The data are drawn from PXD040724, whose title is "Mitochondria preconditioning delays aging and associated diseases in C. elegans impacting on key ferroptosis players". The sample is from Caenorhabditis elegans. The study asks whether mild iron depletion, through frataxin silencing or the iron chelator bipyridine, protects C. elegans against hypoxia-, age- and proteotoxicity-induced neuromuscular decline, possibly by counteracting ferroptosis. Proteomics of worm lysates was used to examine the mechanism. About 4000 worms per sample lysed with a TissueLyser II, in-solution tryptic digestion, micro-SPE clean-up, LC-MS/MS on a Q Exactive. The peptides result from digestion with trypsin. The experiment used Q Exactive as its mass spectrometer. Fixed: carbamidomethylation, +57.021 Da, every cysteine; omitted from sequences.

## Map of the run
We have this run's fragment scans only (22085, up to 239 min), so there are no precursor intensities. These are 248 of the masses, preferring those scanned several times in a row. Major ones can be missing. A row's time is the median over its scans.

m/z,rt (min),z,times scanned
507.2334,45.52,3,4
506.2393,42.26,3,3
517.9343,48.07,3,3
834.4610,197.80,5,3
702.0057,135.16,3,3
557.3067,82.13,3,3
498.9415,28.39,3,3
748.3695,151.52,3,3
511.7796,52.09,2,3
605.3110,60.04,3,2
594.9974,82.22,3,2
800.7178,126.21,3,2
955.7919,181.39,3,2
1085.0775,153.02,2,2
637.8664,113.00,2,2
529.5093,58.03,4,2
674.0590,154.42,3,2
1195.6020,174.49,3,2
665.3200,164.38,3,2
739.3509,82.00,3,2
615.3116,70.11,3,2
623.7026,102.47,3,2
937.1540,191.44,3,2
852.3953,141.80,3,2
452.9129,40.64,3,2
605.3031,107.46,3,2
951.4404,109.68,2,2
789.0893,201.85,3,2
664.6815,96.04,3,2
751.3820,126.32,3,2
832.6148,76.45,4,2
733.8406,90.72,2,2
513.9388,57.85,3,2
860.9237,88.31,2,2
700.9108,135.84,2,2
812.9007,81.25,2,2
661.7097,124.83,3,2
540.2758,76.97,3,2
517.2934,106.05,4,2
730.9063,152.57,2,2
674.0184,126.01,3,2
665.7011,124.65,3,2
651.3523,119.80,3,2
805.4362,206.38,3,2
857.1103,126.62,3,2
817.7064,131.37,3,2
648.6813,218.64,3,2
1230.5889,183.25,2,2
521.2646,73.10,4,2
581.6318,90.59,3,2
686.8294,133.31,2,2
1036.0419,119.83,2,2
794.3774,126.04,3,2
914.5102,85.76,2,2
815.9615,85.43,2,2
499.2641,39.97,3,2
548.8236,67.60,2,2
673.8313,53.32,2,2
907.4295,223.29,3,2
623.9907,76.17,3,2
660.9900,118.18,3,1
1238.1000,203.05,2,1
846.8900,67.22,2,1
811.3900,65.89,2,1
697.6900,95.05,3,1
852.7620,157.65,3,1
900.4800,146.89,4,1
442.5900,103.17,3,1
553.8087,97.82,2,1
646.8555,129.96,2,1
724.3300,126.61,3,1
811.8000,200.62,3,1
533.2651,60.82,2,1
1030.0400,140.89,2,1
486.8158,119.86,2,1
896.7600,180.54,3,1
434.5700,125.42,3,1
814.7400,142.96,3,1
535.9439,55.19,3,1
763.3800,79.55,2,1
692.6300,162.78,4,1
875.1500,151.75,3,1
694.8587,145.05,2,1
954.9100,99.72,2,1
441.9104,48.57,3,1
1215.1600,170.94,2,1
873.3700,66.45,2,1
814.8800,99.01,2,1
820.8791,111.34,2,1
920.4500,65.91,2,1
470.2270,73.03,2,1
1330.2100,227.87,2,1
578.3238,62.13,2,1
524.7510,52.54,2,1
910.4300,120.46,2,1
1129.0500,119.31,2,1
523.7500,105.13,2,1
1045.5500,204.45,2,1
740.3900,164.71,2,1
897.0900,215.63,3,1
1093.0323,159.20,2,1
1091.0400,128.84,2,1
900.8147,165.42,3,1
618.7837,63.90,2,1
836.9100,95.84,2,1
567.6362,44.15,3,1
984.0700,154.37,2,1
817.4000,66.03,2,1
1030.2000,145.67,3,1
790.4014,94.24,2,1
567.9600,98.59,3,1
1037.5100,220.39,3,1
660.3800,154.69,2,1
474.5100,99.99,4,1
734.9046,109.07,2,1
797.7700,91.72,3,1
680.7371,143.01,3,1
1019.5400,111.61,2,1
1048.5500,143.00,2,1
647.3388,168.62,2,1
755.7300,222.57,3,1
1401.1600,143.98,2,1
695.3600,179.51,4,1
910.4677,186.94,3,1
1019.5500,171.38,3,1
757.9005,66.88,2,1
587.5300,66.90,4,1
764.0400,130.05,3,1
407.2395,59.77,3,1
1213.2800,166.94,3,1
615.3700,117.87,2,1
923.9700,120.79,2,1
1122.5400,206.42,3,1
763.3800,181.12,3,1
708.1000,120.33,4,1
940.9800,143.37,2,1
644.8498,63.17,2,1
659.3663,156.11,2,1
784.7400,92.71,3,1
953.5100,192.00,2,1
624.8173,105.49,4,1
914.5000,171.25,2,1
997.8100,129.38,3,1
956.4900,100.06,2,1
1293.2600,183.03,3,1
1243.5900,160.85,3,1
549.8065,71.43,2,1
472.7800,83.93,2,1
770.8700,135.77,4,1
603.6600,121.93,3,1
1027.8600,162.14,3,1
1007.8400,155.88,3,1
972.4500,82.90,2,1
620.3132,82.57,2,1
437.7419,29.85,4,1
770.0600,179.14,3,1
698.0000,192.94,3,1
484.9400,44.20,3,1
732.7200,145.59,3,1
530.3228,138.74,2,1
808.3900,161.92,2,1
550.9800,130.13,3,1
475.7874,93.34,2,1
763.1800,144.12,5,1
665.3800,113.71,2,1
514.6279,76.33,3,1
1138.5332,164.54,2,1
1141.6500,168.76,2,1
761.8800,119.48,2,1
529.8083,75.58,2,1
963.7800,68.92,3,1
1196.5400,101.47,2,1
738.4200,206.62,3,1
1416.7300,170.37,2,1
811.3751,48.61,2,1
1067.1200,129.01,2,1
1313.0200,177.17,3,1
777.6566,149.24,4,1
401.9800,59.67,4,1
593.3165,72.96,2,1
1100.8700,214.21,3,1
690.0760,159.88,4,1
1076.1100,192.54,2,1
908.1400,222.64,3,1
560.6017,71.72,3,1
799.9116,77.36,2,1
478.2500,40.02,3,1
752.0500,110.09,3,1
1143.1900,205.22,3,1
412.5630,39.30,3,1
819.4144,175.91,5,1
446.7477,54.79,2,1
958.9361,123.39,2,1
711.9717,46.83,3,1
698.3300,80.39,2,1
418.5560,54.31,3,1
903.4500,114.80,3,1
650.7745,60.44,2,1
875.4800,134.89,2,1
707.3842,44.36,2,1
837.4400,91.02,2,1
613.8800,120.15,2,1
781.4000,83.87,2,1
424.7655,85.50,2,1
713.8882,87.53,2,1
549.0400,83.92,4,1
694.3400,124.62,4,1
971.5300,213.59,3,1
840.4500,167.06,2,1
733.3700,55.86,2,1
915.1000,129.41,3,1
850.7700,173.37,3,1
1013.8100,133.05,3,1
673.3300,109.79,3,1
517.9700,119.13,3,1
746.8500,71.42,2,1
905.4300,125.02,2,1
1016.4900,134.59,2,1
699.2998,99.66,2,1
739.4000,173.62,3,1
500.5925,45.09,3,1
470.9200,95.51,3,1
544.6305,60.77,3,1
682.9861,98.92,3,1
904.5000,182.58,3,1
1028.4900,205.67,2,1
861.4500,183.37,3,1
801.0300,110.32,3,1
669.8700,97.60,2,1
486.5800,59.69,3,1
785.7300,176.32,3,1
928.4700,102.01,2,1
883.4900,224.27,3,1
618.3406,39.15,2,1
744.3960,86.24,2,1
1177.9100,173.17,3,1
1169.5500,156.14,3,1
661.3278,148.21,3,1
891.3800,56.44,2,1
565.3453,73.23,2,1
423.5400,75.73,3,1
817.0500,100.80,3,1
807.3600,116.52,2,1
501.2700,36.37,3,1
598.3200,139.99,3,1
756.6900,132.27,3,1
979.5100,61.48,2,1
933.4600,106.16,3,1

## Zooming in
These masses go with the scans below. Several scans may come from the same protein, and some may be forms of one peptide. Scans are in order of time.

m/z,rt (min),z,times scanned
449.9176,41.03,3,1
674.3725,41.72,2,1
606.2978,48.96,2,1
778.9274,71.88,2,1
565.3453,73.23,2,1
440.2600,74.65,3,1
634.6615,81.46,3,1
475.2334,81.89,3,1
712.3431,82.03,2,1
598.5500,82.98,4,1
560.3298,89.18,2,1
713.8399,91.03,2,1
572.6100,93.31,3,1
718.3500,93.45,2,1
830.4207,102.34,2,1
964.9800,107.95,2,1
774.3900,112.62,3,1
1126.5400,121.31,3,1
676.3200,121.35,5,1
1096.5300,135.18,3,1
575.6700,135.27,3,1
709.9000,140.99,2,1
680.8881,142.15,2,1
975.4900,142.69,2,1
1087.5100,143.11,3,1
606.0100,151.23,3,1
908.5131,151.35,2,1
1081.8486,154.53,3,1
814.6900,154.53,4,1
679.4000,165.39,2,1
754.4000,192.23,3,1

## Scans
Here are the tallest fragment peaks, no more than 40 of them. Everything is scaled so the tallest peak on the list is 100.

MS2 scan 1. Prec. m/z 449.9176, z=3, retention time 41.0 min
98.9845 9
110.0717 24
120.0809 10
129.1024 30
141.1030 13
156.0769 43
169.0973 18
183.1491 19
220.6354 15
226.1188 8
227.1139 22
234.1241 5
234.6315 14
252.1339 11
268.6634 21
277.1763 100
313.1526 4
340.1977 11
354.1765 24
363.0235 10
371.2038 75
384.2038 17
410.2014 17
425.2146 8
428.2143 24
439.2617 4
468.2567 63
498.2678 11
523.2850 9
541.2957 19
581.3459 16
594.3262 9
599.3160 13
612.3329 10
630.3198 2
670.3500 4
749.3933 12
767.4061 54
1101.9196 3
Fragment matches: [(371.2038, "b_4"), (468.2567, "b_5"), (767.4061, "y_8"), (156.0769, "y_1"), (428.2143, "int PATSA"), (354.1765, "b_4-NH3"), (110.0717, "imm H"), (227.1139, "y_2"), (541.2957, "int PATSAI"), (169.0973, "int PA"), (384.2038, "y_8²⁺"), (581.3459, "b_6"), (234.6315, "b_5²⁺"), (599.3160, "y_6"), (141.1030, "int PA-CO"), (749.3933, "y_8-H2O"), (340.1977, "y_3"), (498.2678, "y_5"), (120.0809, "b_3-H2O²⁺"), (226.1188, "b_5-NH3²⁺"), (670.3500, "y_7")]
Top candidate: AKGNPIPATSAIAH (0.99)
Protein: Probable S-adenosylmethionine synthase 1 (sams-1, O17680)

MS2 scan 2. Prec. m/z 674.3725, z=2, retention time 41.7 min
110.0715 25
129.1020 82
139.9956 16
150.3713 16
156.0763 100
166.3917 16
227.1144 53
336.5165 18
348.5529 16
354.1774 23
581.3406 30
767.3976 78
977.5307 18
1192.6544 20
The same neutral mass as scan 1, at another charge. Shared peaks include scan 1's b_6, y_1, y_2 and y_8.
Fragment matches: [(156.0763, "y_1"), (767.3976, "y_8"), (227.1144, "y_2"), (581.3406, "b_6"), (110.0715, "imm H"), (354.1774, "b_4-NH3"), (1192.6544, "b_13"), (977.5307, "y_10")]
Top candidate: AKGNPIPATSAIAH (0.90)
Protein: Probable S-adenosylmethionine synthase 1 (sams-1, O17680)

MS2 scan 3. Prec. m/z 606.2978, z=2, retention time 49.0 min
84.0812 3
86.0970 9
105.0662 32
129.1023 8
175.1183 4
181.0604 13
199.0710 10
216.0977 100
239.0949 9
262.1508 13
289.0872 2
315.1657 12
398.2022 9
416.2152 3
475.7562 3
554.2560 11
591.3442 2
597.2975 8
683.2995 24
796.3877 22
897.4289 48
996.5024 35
Fragment matches: [(216.0977, "b_2"), (897.4289, "y_7"), (996.5024, "y_8"), (683.2995, "y_5"), (796.3877, "y_6"), (262.1508, "y_2"), (315.1657, "b_3"), (554.2560, "y_4"), (199.0710, "b_2-NH3"), (398.2022, "b_4-H2O"), (86.0970, "imm L/I"), (597.2975, "parent-H2O²⁺"), (175.1183, "y_1"), (416.2152, "b_4")]
Top candidate: SQVTIEYESR (0.99)
Protein: Probable S-adenosylmethionine synthase 1 (sams-1, O17680)

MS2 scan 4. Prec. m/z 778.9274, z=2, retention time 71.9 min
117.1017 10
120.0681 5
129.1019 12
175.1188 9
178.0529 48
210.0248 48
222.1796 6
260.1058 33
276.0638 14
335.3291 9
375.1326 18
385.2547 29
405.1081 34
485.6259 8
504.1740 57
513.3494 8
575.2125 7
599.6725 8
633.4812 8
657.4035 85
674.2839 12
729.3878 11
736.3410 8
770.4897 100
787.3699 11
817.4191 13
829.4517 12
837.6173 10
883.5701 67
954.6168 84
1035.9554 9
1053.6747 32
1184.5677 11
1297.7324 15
Fragment matches: [(770.4897, "y_7"), (657.4035, "y_6"), (954.6168, "y_9"), (883.5701, "y_8"), (504.1740, "b_4"), (405.1081, "int CDE"), (260.1058, "b_2"), (1053.6747, "y_10"), (385.2547, "y_3"), (375.1326, "b_3"), (1297.7324, "y_12"), (276.0638, "int CD"), (674.2839, "b_6"), (729.3878, "y_13²⁺"), (787.3699, "b_7"), (175.1188, "y_1"), (513.3494, "y_4")]
Top candidate: VCDEVAIIGSKPLR (0.99)
Protein: Small ribosomal subunit protein eS17 (rps-17, O01692)

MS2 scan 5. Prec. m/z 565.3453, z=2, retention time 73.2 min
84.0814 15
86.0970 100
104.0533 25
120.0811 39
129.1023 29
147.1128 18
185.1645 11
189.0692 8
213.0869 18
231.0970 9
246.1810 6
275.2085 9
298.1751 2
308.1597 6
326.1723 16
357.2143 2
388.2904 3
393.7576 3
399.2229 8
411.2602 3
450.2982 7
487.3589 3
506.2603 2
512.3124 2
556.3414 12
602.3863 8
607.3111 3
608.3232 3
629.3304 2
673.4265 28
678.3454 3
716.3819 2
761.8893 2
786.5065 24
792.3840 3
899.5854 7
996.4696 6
Fragment matches: [(86.0970, "imm L/I"), (129.1023, "y_1-H2O"), (673.4265, "y_6"), (786.5065, "y_7"), (147.1128, "y_1"), (213.0869, "b_2-H2O"), (326.1723, "b_3-H2O"), (84.0814, "imm K-NH3"), (556.3414, "parent-H2O²⁺"), (275.2085, "y_2"), (231.0970, "b_2"), (602.3863, "y_5"), (399.2229, "int LADV"), (450.2982, "y_8²⁺"), (899.5854, "y_8"), (393.7576, "y_7²⁺"), (487.3589, "y_4"), (388.2904, "y_3")]
Top candidate: ETILADVIKK (0.99)
Protein: Probable S-adenosylmethionine synthase 1 (sams-1, O17680)

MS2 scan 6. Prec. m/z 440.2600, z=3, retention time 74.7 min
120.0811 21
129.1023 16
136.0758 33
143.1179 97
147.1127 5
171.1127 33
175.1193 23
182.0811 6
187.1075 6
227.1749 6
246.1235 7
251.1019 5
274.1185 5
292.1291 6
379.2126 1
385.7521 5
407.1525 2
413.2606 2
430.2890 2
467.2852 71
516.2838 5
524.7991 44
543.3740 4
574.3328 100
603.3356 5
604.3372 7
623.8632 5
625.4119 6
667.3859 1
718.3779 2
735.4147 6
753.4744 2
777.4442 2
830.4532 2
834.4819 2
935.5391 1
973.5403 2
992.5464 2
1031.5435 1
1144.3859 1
Fragment matches: [(574.3328, "y_9²⁺"), (143.1179, "a_2"), (467.2852, "y_7²⁺"), (524.7991, "y_8²⁺"), (136.0758, "imm Y"), (171.1127, "b_2"), (175.1193, "y_1"), (625.4119, "y_5-NH3"), (292.1291, "int YQ"), (623.8632, "y_10²⁺"), (385.7521, "y_6²⁺"), (516.2838, "y_8-NH3²⁺"), (543.3740, "y_4"), (413.2606, "y_3-NH3"), (753.4744, "y_6-NH3"), (430.2890, "y_3")]
Top candidate: AVVDYQVLVRR isolated at M+1 (0.99)
Protein: Probable S-adenosylmethionine synthase 1 (sams-1, O17680)

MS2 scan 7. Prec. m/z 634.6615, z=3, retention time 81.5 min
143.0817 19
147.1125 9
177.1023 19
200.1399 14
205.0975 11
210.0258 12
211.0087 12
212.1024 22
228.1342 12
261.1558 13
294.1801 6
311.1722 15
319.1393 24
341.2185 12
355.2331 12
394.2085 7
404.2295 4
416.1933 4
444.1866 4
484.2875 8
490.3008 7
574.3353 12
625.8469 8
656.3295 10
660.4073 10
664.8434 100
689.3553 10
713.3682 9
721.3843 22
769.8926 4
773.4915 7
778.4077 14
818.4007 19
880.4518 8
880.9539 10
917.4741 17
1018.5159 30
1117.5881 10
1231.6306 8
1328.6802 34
Fragment matches: [(664.8434, "y_12²⁺"), (1328.6802, "y_12"), (1018.5159, "y_9"), (319.1393, "int GFN"), (721.3843, "y_13²⁺"), (212.1024, "int PN"), (143.0817, "b_2"), (177.1023, "int GF-CO"), (818.4007, "y_7"), (917.4741, "y_8"), (311.1722, "int PNV"), (778.4077, "y_14²⁺"), (200.1399, "int NL-CO"), (261.1558, "y_2"), (574.3353, "y_5"), (228.1342, "int NL"), (205.0975, "int GF"), (656.3295, "y_12-NH3²⁺"), (689.3553, "y_6"), (1117.5881, "y_10"), (880.9539, "y_16²⁺ 13C"), (147.1125, "y_1"), (1231.6306, "y_11"), (880.4518, "y_16²⁺"), (769.8926, "y_14-NH3²⁺"), (444.1866, "b_5-NH3")]
Top candidate: AAGFNLPNVTVEDQGKNK (0.99)
Protein: Small ribosomal subunit protein eS17 (rps-17, O01692)

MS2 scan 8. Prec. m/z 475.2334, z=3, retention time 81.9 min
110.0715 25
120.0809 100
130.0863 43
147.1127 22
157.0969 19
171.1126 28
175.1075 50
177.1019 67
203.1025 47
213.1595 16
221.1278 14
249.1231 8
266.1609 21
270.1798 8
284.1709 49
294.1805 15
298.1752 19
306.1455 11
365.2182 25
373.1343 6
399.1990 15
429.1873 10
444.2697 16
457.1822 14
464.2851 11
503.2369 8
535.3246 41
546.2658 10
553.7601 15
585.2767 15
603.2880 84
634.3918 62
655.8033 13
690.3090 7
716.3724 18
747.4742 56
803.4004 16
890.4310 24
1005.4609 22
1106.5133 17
Fragment matches: [(120.0809, "imm F"), (603.2880, "y_5"), (284.1709, "y_2"), (130.0863, "y_1-NH3"), (171.1126, "b_2"), (110.0715, "imm H"), (890.4310, "y_8"), (1005.4609, "y_9"), (147.1127, "y_1"), (266.1609, "y_2-H2O"), (716.3724, "y_6"), (1106.5133, "y_10"), (803.4004, "y_7"), (585.2767, "y_5-H2O"), (553.7601, "y_10²⁺"), (399.1990, "y_3"), (457.1822, "int GFDH"), (221.1278, "int FT-CO"), (655.8033, "y_12²⁺"), (306.1455, "int GFT"), (546.2658, "y_4"), (503.2369, "y_9²⁺"), (249.1231, "int FT"), (690.3090, "b_7-H2O")]
Top candidate: IGFTDSSIGFDHK (0.99)
Protein: Probable S-adenosylmethionine synthase 1 (sams-1, O17680)

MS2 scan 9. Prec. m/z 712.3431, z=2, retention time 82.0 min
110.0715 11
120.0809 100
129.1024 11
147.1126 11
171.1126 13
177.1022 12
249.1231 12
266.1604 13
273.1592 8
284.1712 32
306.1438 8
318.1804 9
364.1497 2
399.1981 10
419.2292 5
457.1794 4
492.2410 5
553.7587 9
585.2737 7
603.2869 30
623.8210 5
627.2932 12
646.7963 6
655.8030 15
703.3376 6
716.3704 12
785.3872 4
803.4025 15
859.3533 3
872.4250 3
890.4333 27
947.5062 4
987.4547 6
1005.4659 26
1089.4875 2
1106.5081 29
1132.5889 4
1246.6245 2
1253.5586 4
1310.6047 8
Same neutral mass as scan 8, at another charge and at about the same time. The peaks in common include scan 8's y_5, y_6, y_7, y_8, y_9, y_10, y_10²⁺ and y_12²⁺.
Fragment matches: [(120.0809, "imm F"), (284.1712, "y_2"), (603.2869, "y_5"), (1106.5081, "y_10"), (890.4333, "y_8"), (1005.4659, "y_9"), (803.4025, "y_7"), (655.8030, "y_12²⁺"), (266.1604, "y_2-H2O"), (171.1126, "b_2"), (716.3704, "y_6"), (627.2932, "y_11²⁺"), (249.1231, "int FT"), (147.1126, "y_1"), (110.0715, "imm H"), (129.1024, "y_1-H2O"), (399.1981, "y_3"), (318.1804, "b_3"), (553.7587, "y_10²⁺"), (306.1438, "int GFT"), (1310.6047, "y_12"), (585.2737, "y_5-H2O"), (646.7963, "y_12-H2O²⁺"), (987.4547, "y_9-H2O"), (703.3376, "parent-H2O²⁺"), (419.2292, "b_4"), (457.1794, "int GFDH"), (785.3872, "y_7-H2O"), (872.4250, "y_8-H2O"), (364.1497, "int FTD"), (1089.4875, "y_10-NH3")]
Top candidate: IGFTDSSIGFDHK (0.99)
Protein: Probable S-adenosylmethionine synthase 1 (sams-1, O17680)

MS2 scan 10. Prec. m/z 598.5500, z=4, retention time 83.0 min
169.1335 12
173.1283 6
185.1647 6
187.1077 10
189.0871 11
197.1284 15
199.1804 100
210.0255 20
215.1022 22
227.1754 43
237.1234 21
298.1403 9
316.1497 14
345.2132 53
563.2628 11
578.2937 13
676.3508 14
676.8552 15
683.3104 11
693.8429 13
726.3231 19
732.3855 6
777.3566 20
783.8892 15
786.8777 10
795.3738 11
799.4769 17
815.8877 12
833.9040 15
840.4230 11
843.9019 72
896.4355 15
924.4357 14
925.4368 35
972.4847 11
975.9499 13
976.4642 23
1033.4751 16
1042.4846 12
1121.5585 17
Fragment matches: [(199.1804, "a_2"), (843.9019, "y_18²⁺"), (345.2132, "y_3"), (227.1754, "b_2"), (925.4368, "y_19²⁺"), (215.1022, "int VD"), (1121.5585, "y_12"), (1033.4751, "y_21²⁺"), (316.1497, "int VDT"), (693.8429, "y_15²⁺"), (975.9499, "y_20²⁺"), (187.1077, "int VD-CO"), (786.8777, "y_16²⁺"), (298.1403, "int VDT-H2O"), (732.3855, "y_7")]
Top candidate: IIVDTYGGWGAHGGGAFSGKDPTK (0.90)
Protein: Probable S-adenosylmethionine synthase 1 (sams-1, O17680) (or a close relative)

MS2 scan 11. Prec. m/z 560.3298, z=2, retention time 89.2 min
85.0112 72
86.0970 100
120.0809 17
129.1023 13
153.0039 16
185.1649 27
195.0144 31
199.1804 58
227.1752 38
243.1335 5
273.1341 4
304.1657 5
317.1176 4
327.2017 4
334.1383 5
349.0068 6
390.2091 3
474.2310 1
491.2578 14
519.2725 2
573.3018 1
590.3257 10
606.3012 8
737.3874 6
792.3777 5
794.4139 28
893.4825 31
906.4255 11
Fragment matches: [(86.0970, "imm L/I"), (199.1804, "a_2"), (227.1752, "b_2"), (893.4825, "y_8"), (794.4139, "y_7"), (120.0809, "imm F"), (491.2578, "y_4"), (590.3257, "y_5"), (737.3874, "y_6"), (304.1657, "int VGF"), (390.2091, "y_3"), (474.2310, "y_4-NH3"), (573.3018, "y_5-NH3")]
Top candidate: LIVGFVTSQR (0.99)
Protein: Piwi domain-containing protein (ppw-1, Q86NJ8)

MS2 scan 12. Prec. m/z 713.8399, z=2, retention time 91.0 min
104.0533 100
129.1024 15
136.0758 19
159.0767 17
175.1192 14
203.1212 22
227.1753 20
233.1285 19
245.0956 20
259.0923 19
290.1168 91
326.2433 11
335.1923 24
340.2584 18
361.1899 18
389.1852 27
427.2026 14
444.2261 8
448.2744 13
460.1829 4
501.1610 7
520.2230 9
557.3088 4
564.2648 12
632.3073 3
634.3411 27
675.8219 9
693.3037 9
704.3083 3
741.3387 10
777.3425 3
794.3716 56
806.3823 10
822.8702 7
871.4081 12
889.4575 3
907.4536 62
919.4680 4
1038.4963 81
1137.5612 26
Fragment matches: [(104.0533, "imm M"), (290.1168, "b_3"), (1038.4963, "y_9"), (907.4536, "y_8"), (794.3716, "y_7"), (389.1852, "b_4"), (634.3411, "y_6"), (1137.5612, "y_10"), (335.1923, "y_3"), (361.1899, "a_4"), (159.0767, "b_2"), (129.1024, "y_1-H2O"), (448.2744, "y_4"), (520.2230, "b_5"), (460.1829, "int LCGE"), (777.3425, "y_7-NH3")]
Top candidate: TGMVMLCGEITSK (0.99)
Protein: Probable S-adenosylmethionine synthase 1 (sams-1, O17680)

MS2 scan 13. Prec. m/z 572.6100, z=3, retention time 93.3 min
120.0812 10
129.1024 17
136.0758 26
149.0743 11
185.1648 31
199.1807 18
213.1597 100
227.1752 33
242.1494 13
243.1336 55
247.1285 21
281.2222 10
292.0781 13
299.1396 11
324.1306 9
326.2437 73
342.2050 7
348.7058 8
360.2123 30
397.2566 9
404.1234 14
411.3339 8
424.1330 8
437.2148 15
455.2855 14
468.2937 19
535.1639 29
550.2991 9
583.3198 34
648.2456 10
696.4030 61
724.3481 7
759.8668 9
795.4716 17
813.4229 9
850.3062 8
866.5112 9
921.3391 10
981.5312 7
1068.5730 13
Fragment matches: [(696.4030, "y_6"), (583.3198, "y_5"), (535.1639, "b_4"), (468.2937, "y_4"), (795.4716, "y_7"), (129.1024, "y_1-H2O"), (437.2148, "int LDAH"), (404.1234, "int CDQ"), (1068.5730, "y_10"), (292.0781, "b_2"), (648.2456, "b_5"), (921.3391, "b_8"), (866.5112, "y_8"), (397.2566, "y_3"), (324.1306, "int DAH"), (850.3062, "b_7"), (348.7058, "y_6²⁺"), (981.5312, "y_9")]
Top candidate: MCDQISDAVLDAHLK (0.99)
Protein: Probable S-adenosylmethionine synthase 1 (sams-1, O17680)

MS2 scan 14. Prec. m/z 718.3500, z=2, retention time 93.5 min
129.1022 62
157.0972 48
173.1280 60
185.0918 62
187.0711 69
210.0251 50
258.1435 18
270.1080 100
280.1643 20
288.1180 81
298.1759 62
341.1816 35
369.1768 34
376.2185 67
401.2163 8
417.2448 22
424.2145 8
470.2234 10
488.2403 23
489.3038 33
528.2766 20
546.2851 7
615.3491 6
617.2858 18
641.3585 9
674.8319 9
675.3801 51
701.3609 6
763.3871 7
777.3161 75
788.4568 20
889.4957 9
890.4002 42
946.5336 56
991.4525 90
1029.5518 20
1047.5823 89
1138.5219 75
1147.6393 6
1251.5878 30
Fragment matches: [(991.4525, "y_8"), (1138.5219, "y_9"), (777.3161, "y_6"), (298.1759, "b_3"), (185.0918, "b_2"), (157.0972, "a_2"), (890.4002, "y_7"), (1251.5878, "y_10"), (488.2403, "y_4"), (280.1643, "b_3-H2O"), (528.2766, "b_5-H2O"), (617.2858, "y_5"), (641.3585, "b_6-H2O"), (674.8319, "y_11²⁺"), (401.2163, "y_3"), (546.2851, "b_5")]
Top candidate: SPLFTICESEPR (0.99)
Protein: phenylalanine--tRNA ligase (fars-2, G5ECI8)
Likely interfering peptide: GETVTGTIWITQK/2 at m/z 717.39, with b_2 187.0711, b_3 288.1180, y_3 376.2185, y_4 489.3038, y_5 675.3801, y_8 946.5336, y_9 1047.5823

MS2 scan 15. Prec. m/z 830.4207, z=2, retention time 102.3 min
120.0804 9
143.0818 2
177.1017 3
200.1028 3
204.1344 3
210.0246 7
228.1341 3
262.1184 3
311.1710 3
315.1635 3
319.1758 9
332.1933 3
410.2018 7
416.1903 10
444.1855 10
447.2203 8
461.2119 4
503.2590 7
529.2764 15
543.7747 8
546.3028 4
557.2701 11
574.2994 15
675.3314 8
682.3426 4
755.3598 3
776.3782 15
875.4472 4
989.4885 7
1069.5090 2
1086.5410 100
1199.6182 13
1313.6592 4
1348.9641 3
Against scan 7, this peptide measures about 242.14 Da lighter. The peaks in common include scan 7's b_2. Shifted by that mass: scan 7's y_5 to 332.1933 (y_3 here), y_6 to 447.2203 (y_4 here), y_8 to 675.3314 (y_6 here), y_9 to 776.3782 (y_7 here), y_10 to 875.4472 (y_8 here).
Fragment matches: [(1086.5410, "y_10"), (574.2994, "b_6"), (776.3782, "y_7"), (1199.6182, "y_11"), (557.2701, "b_6-NH3"), (444.1855, "b_5-NH3"), (120.0804, "imm F"), (543.7747, "y_10²⁺"), (447.2203, "y_4"), (675.3314, "y_6"), (989.4885, "y_9"), (1313.6592, "y_12"), (546.3028, "a_6"), (875.4472, "y_8"), (461.2119, "b_5"), (228.1341, "int NL"), (200.1028, "b_3"), (262.1184, "int FN"), (204.1344, "y_2"), (332.1933, "y_3"), (311.1710, "int PNV"), (315.1635, "y_3-NH3"), (1069.5090, "y_10-NH3"), (143.0818, "b_2")]
Top candidate: AAGFNLPNVTVEDQGK (0.99)
Protein: Small ribosomal subunit protein eS17 (rps-17, O01692)

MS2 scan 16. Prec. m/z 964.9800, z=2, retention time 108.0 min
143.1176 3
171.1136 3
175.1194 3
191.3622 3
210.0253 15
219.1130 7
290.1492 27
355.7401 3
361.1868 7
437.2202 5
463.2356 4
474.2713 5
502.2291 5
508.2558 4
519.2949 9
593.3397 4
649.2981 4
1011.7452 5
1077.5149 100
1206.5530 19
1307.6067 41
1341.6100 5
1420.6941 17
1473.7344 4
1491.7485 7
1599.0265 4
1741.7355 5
Fragment matches: [(1077.5149, "y_11"), (1307.6067, "y_13"), (290.1492, "b_3"), (1206.5530, "y_12"), (1420.6941, "y_14"), (519.2949, "y_5"), (219.1130, "b_2"), (1491.7485, "y_15"), (361.1868, "int AAFA"), (437.2202, "b_4"), (1473.7344, "y_15-H2O"), (508.2558, "b_5"), (175.1194, "y_1")]
Top candidate: FAAFALTEPTTGSDASSVR isolated at M+1 (0.90)

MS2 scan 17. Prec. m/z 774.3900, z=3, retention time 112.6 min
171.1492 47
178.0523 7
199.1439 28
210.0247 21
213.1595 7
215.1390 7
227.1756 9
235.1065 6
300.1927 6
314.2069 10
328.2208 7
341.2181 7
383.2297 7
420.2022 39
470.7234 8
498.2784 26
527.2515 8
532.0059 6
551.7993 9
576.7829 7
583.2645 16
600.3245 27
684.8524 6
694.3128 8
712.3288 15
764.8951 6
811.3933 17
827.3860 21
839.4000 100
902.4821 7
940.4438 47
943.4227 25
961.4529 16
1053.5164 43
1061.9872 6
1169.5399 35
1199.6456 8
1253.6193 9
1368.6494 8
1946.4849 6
Fragment matches: [(839.4000, "y_7"), (171.1492, "a_2"), (940.4438, "y_8"), (1053.5164, "y_9"), (420.2022, "y_7²⁺"), (199.1439, "b_2"), (498.2784, "y_4"), (314.2069, "int SLL"), (227.1756, "int LL"), (1368.6494, "y_12"), (470.7234, "y_8²⁺"), (215.1390, "int LT"), (328.2208, "int LLT"), (383.2297, "b_4-H2O"), (1061.9872, "y_18²⁺"), (684.8524, "y_12²⁺"), (300.1927, "b_3")]
Top candidate: VVTTYQNFDSLLTPEDHVSR (0.90)
Protein: phenylalanine--tRNA ligase (fars-2, G5ECI8)
Likely interfering peptide: TEHGSTVVQNVNIDMIYGGMR/3 at m/z 774.37, with y_5 583.2645, b_8 811.3933, y_7 827.3860, y_10 1169.5399

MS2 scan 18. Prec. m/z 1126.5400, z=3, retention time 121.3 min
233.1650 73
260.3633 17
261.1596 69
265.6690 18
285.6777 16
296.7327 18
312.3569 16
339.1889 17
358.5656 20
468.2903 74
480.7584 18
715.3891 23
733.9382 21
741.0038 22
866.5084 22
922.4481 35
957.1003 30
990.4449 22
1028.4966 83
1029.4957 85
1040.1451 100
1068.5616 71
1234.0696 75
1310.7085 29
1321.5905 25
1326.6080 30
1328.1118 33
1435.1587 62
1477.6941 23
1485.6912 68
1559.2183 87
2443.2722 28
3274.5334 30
Fragment matches: [(1559.2183, "b_28²⁺"), (1028.4966, "y_18²⁺"), (468.2903, "y_4"), (233.1650, "a_2"), (1068.5616, "y_10"), (261.1596, "b_2"), (922.4481, "y_16²⁺"), (1326.6080, "y_24²⁺"), (1321.5905, "b_12"), (866.5084, "y_8")]
Top candidate: FLFTSESVSEGHPDKMCDQISDAVLDAHLK isolated at M+1 (0.80); FLFTSESVSEGHPDKMCDQ[+0.9840]ISDAVLDAHLK (0.10)
The extra dalton could be deamidation or an isotope peak.
Protein: Probable S-adenosylmethionine synthase 1 (sams-1, O17680)

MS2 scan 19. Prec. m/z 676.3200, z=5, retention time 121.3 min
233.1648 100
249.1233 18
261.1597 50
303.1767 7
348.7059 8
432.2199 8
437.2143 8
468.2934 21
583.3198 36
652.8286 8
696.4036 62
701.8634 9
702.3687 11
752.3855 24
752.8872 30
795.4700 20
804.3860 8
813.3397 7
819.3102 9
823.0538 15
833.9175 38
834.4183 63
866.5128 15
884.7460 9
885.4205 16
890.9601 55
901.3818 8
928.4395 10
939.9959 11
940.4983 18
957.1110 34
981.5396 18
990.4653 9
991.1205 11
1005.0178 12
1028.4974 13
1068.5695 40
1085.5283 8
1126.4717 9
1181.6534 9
Fragment matches: [(233.1648, "a_2"), (696.4036, "y_6"), (261.1597, "b_2"), (1068.5695, "y_10"), (583.3198, "y_5"), (468.2934, "y_4"), (795.4700, "y_7"), (981.5396, "y_9"), (249.1233, "int FT"), (866.5128, "y_8"), (1028.4974, "y_18²⁺"), (990.4653, "y_27³⁺"), (884.7460, "y_24³⁺"), (1181.6534, "y_11"), (437.2143, "int LDAH"), (348.7059, "y_6²⁺")]
Top candidate: FLFTSESVSEGHPDKMCDQISDAVLDAHLK isolated at M+1 (0.90)
Protein: Probable S-adenosylmethionine synthase 1 (sams-1, O17680)

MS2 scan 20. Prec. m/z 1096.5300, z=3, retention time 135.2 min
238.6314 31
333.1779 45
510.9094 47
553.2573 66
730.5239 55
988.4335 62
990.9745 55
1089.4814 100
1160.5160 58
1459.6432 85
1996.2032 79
Fragment matches: [(1089.4814, "y_10"), (1459.6432, "y_14"), (553.2573, "y_5"), (988.4335, "y_9"), (1160.5160, "y_11"), (333.1779, "y_3")]
Top candidate: GAMVLAANQGPIYNEGQIDLAATNSAYGYGEK isolated at M+1 (0.45); GAMVLAAN[+0.9840]QGPIYNEGQIDLAATNSAYGYGEK (0.05); GAMVLAANQGPIYN[+0.9840]EGQIDLAATNSAYGYGEK (0.05)
The extra dalton could be deamidation or an isotope peak.
Protein: Piwi domain-containing protein (ppw-1, Q86NJ8), if the peptide is right

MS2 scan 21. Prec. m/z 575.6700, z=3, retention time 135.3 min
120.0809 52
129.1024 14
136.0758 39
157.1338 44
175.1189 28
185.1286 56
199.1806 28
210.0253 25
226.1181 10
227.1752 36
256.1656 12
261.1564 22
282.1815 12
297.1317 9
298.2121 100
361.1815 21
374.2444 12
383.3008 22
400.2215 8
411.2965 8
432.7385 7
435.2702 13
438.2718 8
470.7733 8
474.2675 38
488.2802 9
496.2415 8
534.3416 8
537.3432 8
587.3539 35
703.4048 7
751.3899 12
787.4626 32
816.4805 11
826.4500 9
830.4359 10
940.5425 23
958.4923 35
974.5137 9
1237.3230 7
Fragment matches: [(185.1286, "b_2"), (157.1338, "a_2"), (958.4923, "y_10"), (261.1564, "y_3"), (129.1024, "y_1-H2O"), (374.2444, "y_4"), (256.1656, "b_3"), (830.4359, "y_8"), (488.2802, "y_5"), (537.3432, "b_6-H2O")]
Top candidate: ALAVVTVIGADNLNLGGK (0.90)
Protein: Vacuolar H ATPase (vha-20, Q9XTY9)

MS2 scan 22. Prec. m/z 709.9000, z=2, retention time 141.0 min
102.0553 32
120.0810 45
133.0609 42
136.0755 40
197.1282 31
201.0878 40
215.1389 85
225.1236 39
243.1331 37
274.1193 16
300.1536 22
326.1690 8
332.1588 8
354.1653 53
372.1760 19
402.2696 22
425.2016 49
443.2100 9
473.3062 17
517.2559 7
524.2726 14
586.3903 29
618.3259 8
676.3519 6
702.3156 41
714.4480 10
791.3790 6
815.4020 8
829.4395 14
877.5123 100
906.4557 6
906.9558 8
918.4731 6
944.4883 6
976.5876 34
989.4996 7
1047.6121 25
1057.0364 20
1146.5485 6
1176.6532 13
Fragment matches: [(877.5123, "y_8"), (215.1389, "a_2"), (354.1653, "b_3-H2O"), (425.2016, "b_4-H2O"), (136.0755, "imm Y"), (201.0878, "int EA"), (225.1236, "b_2-H2O"), (243.1331, "b_2"), (976.5876, "y_9"), (102.0553, "a_1"), (586.3903, "y_6"), (1047.6121, "y_10"), (300.1536, "int EAV"), (402.2696, "y_4"), (372.1760, "b_3"), (473.3062, "y_5"), (524.2726, "b_5-H2O"), (1176.6532, "y_11"), (714.4480, "y_7"), (443.2100, "b_4")]
Top candidate: ELEAVYQLAAAIK (0.99)
Protein: Vacuolar H ATPase (vha-20, Q9XTY9)

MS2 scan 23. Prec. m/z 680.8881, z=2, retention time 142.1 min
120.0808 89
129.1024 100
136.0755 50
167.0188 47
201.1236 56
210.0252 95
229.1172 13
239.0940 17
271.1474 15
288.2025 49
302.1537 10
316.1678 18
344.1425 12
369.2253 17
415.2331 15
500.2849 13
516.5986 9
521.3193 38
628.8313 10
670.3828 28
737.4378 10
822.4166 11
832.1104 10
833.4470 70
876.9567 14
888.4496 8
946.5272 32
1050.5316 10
Fragment matches: [(833.4470, "y_7"), (136.0755, "imm Y"), (288.2025, "y_2"), (946.5272, "y_8"), (670.3828, "y_6"), (316.1678, "b_3"), (415.2331, "b_4"), (500.2849, "y_4"), (302.1537, "int AMV")]
Top candidate: IAMVLYGIPDIR (0.99)
Protein: phenylalanine--tRNA ligase (fars-2, G5ECI8)

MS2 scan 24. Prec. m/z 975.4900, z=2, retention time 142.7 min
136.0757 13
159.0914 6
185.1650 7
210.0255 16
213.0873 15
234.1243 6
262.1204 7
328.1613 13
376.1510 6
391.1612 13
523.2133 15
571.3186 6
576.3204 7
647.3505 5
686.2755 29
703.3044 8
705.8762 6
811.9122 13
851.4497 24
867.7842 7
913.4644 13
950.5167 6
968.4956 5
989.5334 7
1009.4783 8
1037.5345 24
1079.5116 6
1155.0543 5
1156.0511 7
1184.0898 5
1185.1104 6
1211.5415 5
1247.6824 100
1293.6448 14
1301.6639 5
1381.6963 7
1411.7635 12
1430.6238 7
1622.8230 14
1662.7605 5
Fragment matches: [(1247.6824, "y_12"), (686.2755, "b_7-NH3"), (851.4497, "y_8"), (1037.5345, "y_10"), (523.2133, "b_6-NH3"), (213.0873, "int PD"), (1622.8230, "y_15"), (136.0757, "imm Y"), (328.1613, "b_4"), (811.9122, "y_15²⁺"), (703.3044, "b_7"), (576.3204, "y_5"), (950.5167, "y_9"), (376.1510, "int PDY"), (705.8762, "y_13²⁺"), (647.3505, "y_6")]
Top candidate: VGGNPDYPISVGFAANMLK (0.90)
Protein: Piwi domain-containing protein (ppw-1, Q86NJ8)

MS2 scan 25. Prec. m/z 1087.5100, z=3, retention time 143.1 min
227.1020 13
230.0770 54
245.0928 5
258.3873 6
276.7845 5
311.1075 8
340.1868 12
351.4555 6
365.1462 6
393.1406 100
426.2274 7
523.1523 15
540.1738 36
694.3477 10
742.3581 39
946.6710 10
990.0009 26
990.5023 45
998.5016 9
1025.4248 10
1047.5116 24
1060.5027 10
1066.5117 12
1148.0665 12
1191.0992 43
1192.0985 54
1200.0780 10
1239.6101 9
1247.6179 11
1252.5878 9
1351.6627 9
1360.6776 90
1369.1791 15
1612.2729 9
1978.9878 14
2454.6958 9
Fragment matches: [(393.1406, "b_3"), (1360.6776, "y_25²⁺"), (230.0770, "b_2"), (990.5023, "y_18²⁺ 13C"), (1191.0992, "y_22²⁺"), (540.1738, "b_4"), (990.0009, "y_18²⁺"), (1047.5116, "y_19²⁺"), (523.1523, "b_4-NH3"), (1978.9878, "y_18"), (227.1020, "int PE"), (340.1868, "int PEI"), (1247.6179, "y_23²⁺"), (694.3477, "y_6"), (1252.5878, "y_11"), (1351.6627, "y_25-H2O²⁺"), (311.1075, "int YM[+15.9949]"), (365.1462, "a_3"), (245.0928, "int M[+15.9949]P")]
Top candidate: DNYM[+15.9949]PEISTVDPSQLTSIKVDTDTSDMLK isolated at M+1 (0.90)
Protein: Small ribosomal subunit protein eS17 (rps-17, O01692)

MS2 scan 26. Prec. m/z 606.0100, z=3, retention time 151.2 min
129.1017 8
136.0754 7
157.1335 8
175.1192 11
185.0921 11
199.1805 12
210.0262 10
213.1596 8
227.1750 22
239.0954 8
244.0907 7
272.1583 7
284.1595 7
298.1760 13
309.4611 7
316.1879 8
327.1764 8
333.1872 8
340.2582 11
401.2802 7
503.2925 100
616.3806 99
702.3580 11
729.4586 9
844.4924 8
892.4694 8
Fragment matches: [(503.2925, "y_5"), (616.3806, "y_6"), (227.1750, "int LI"), (298.1760, "b_3-H2O"), (199.1805, "int LI-CO"), (185.0921, "b_2-H2O"), (175.1192, "y_1"), (729.4586, "y_7"), (316.1879, "b_3"), (333.1872, "y_3"), (844.4924, "b_8"), (244.0907, "int NE"), (272.1583, "int LSA")]
Top candidate: TTLISTLNENILGLSAR (0.90)
Protein: Vacuolar H ATPase (vha-20, Q9XTY9)

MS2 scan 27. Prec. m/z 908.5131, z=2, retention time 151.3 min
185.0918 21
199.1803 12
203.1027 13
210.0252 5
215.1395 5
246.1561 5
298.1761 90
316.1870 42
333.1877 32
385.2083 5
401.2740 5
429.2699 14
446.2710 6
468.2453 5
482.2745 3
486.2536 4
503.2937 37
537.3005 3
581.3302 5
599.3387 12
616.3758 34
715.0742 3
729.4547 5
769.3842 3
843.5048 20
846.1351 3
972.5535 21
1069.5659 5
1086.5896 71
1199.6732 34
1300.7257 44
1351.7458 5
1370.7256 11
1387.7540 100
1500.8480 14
The same neutral mass as scan 26, in a different charge state and at about the same time. Recurring here: that scan's b_3, y_3, y_5, y_6 and y_7.
Fragment matches: [(1387.7540, "y_13"), (298.1761, "b_3-H2O"), (1086.5896, "y_10"), (1300.7257, "y_12"), (316.1870, "b_3"), (503.2937, "y_5"), (1199.6732, "y_11"), (616.3758, "y_6"), (333.1877, "y_3"), (972.5535, "y_9"), (185.0918, "b_2-H2O"), (843.5048, "y_8"), (429.2699, "b_4"), (1500.8480, "y_14"), (203.1027, "b_2"), (599.3387, "b_6-H2O"), (446.2710, "y_4"), (401.2740, "a_4"), (215.1395, "int TL"), (246.1561, "y_2"), (729.4547, "y_7")]
Top candidate: TTLISTLNENILGLSAR (0.99)
Protein: Vacuolar H ATPase (vha-20, Q9XTY9)

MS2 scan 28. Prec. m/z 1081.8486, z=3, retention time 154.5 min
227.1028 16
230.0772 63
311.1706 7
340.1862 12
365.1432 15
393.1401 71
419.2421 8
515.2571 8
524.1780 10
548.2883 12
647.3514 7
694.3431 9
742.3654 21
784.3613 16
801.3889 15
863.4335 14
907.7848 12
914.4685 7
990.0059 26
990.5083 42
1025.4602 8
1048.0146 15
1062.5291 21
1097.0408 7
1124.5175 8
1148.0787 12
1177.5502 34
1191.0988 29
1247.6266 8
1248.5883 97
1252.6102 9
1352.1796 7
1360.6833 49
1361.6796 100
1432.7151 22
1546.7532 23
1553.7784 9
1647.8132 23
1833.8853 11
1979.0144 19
Fragment matches: [(393.1401, "b_3"), (230.0772, "b_2"), (1360.6833, "y_25²⁺"), (990.5083, "y_18²⁺ 13C"), (1191.0988, "y_22²⁺"), (990.0059, "y_18²⁺"), (1979.0144, "y_18"), (365.1432, "a_3"), (340.1862, "int PEI"), (524.1780, "b_4"), (1252.6102, "y_11"), (694.3431, "y_6"), (1553.7784, "y_14"), (1124.5175, "y_10"), (1025.4602, "y_9"), (1247.6266, "y_23²⁺"), (1352.1796, "y_25-NH3²⁺"), (1097.0408, "y_20²⁺")]
Top candidate: DNYMPEISTVDPSQLTSIKVDTDTSDMLK (0.90)
Protein: Small ribosomal subunit protein eS17 (rps-17, O01692)
Likely interfering peptide: ISQWTNAIADAQSEVEMLR/2 at m/z 1081.53, with y_3 419.2421, y_4 548.2883, y_5 647.3514, b_7 801.3889, y_7 863.4335, b_8 914.4685, y_9 1062.5291, y_10 1177.5502, y_11 1248.5883, y_12 1361.6796, y_13 1432.7151, y_14 1546.7532, y_15 1647.8132, y_16 1833.8853

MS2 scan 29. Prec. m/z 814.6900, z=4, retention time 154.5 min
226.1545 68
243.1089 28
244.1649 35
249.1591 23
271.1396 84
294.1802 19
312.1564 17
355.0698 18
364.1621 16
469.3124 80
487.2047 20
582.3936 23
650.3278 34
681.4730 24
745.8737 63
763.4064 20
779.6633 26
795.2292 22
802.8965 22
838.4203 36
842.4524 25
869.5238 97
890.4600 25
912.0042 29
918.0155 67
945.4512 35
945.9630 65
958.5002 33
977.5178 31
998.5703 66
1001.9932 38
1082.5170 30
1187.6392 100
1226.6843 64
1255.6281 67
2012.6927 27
Fragment matches: [(869.5238, "y_8"), (271.1396, "b_3"), (469.3124, "y_4"), (226.1545, "y_2-H2O"), (998.5703, "y_9"), (244.1649, "y_2"), (681.4730, "y_6"), (582.3936, "y_5"), (312.1564, "int DPV")]
Top candidate: NVGLASNNIYGFIKVEDPVNLEGMVLPKPK (0.60)
Protein: Piwi domain-containing protein (ppw-1, Q86NJ8), if the peptide is right

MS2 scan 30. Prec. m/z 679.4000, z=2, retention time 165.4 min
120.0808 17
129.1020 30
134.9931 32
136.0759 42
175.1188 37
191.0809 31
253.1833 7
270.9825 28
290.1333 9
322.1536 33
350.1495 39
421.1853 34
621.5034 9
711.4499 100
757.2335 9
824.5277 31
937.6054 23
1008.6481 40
Fragment matches: [(711.4499, "y_6"), (136.0759, "imm Y"), (1008.6481, "y_9"), (350.1495, "b_2"), (175.1188, "y_1"), (421.1853, "b_3"), (322.1536, "a_2"), (824.5277, "y_7"), (937.6054, "y_8")]
Top candidate: YWALLPVNLIR (0.99)
Protein: Nicastrin (aph-2, Q23316)

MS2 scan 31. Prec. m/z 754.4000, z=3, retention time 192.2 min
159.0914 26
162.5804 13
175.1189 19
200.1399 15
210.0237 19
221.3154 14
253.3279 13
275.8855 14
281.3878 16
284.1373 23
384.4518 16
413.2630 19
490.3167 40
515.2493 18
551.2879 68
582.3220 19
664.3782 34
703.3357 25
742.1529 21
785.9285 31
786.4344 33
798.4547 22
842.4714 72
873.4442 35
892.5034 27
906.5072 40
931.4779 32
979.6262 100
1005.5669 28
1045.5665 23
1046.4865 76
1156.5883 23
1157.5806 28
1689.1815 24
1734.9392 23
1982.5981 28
Fragment matches: [(1046.4865, "b_9"), (551.2879, "y_4"), (906.5072, "y_7"), (664.3782, "y_5"), (1005.5669, "y_8"), (175.1189, "y_1")]
Top candidate: TTLFHPDYAPLVELLQTFR (0.90)
Protein: Piwi domain-containing protein (ppw-1, Q86NJ8)

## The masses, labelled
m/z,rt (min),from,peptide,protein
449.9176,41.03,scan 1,AKGNPIPATSAIAH,sams-1
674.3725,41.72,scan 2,AKGNPIPATSAIAH,sams-1
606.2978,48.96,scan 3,SQVTIEYESR,sams-1
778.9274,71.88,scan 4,VCDEVAIIGSKPLR,rps-17
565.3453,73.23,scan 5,ETILADVIKK,sams-1
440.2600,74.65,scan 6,AVVDYQVLVRR isolated at M+1,sams-1
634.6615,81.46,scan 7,AAGFNLPNVTVEDQGKNK,rps-17
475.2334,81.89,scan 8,IGFTDSSIGFDHK,sams-1
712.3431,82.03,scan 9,IGFTDSSIGFDHK,sams-1
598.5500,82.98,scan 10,IIVDTYGGWGAHGGGAFSGKDPTK,sams-1 (or a close relative)
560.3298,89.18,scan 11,LIVGFVTSQR,ppw-1
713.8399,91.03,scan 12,TGMVMLCGEITSK,sams-1
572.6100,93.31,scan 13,MCDQISDAVLDAHLK,sams-1
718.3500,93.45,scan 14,SPLFTICESEPR,fars-2
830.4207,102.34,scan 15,AAGFNLPNVTVEDQGK,rps-17
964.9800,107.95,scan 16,FAAFALTEPTTGSDASSVR isolated at M+1,-
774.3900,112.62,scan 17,VVTTYQNFDSLLTPEDHVSR,fars-2
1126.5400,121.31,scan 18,FLFTSESVSEGHPDKMCDQISDAVLDAHLK isolated at M+1 (uncertain),sams-1
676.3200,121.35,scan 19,FLFTSESVSEGHPDKMCDQISDAVLDAHLK isolated at M+1,sams-1
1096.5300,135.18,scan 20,GAMVLAANQGPIYNEGQIDLAATNSAYGYGEK isolated at M+1 (only a guess),"ppw-1, if the peptide is right"
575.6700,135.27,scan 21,ALAVVTVIGADNLNLGGK,vha-20
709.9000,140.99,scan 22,ELEAVYQLAAAIK,vha-20
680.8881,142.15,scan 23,IAMVLYGIPDIR,fars-2
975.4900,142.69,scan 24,VGGNPDYPISVGFAANMLK,ppw-1
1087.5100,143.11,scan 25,DNYM[+15.9949]PEISTVDPSQLTSIKVDTDTSDMLK isolated at M+1,rps-17
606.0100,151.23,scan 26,TTLISTLNENILGLSAR,vha-20
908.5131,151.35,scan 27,TTLISTLNENILGLSAR,vha-20
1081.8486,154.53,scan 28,DNYMPEISTVDPSQLTSIKVDTDTSDMLK,rps-17
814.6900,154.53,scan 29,NVGLASNNIYGFIKVEDPVNLEGMVLPKPK (uncertain),"ppw-1, if the peptide is right"
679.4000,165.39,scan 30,YWALLPVNLIR,aph-2
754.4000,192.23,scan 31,TTLFHPDYAPLVELLQTFR,ppw-1

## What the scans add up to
- Scans 1, 2, 3, 5, 6, 8, 9, 10, 12, 13, 18 and 19: 9 peptides of Probable S-adenosylmethionine synthase 1 (sams-1, O17680). These scans cover residues 5-34, 49-72, 77-89, 169-178, 207-216, 253-276 and 390-403 of its 403 residues. 1 of the peptides could also come from a close relative.
- Scans 4, 7, 15, 25 and 28: 4 peptides of Small ribosomal subunit protein eS17 (rps-17, O01692). These scans cover residues 34-47 and 82-128 of its 130 residues.
- Scans 11, 24 and 31: 3 peptides of Piwi domain-containing protein (ppw-1, Q86NJ8). These scans cover residues 264-282 and 622-650 of its 887 residues. Scans 20 and 29 may belong here too.
- Scans 14, 17 and 23: 3 peptides of phenylalanine--tRNA ligase (fars-2, G5ECI8). These scans cover residues 106-137 and 324-335 of its 458 residues.
- Scans 21, 22, 26 and 27: 3 peptides of Vacuolar H ATPase (vha-20, Q9XTY9). These scans cover residues 39-55, 72-89 and 154-166 of its 324 residues.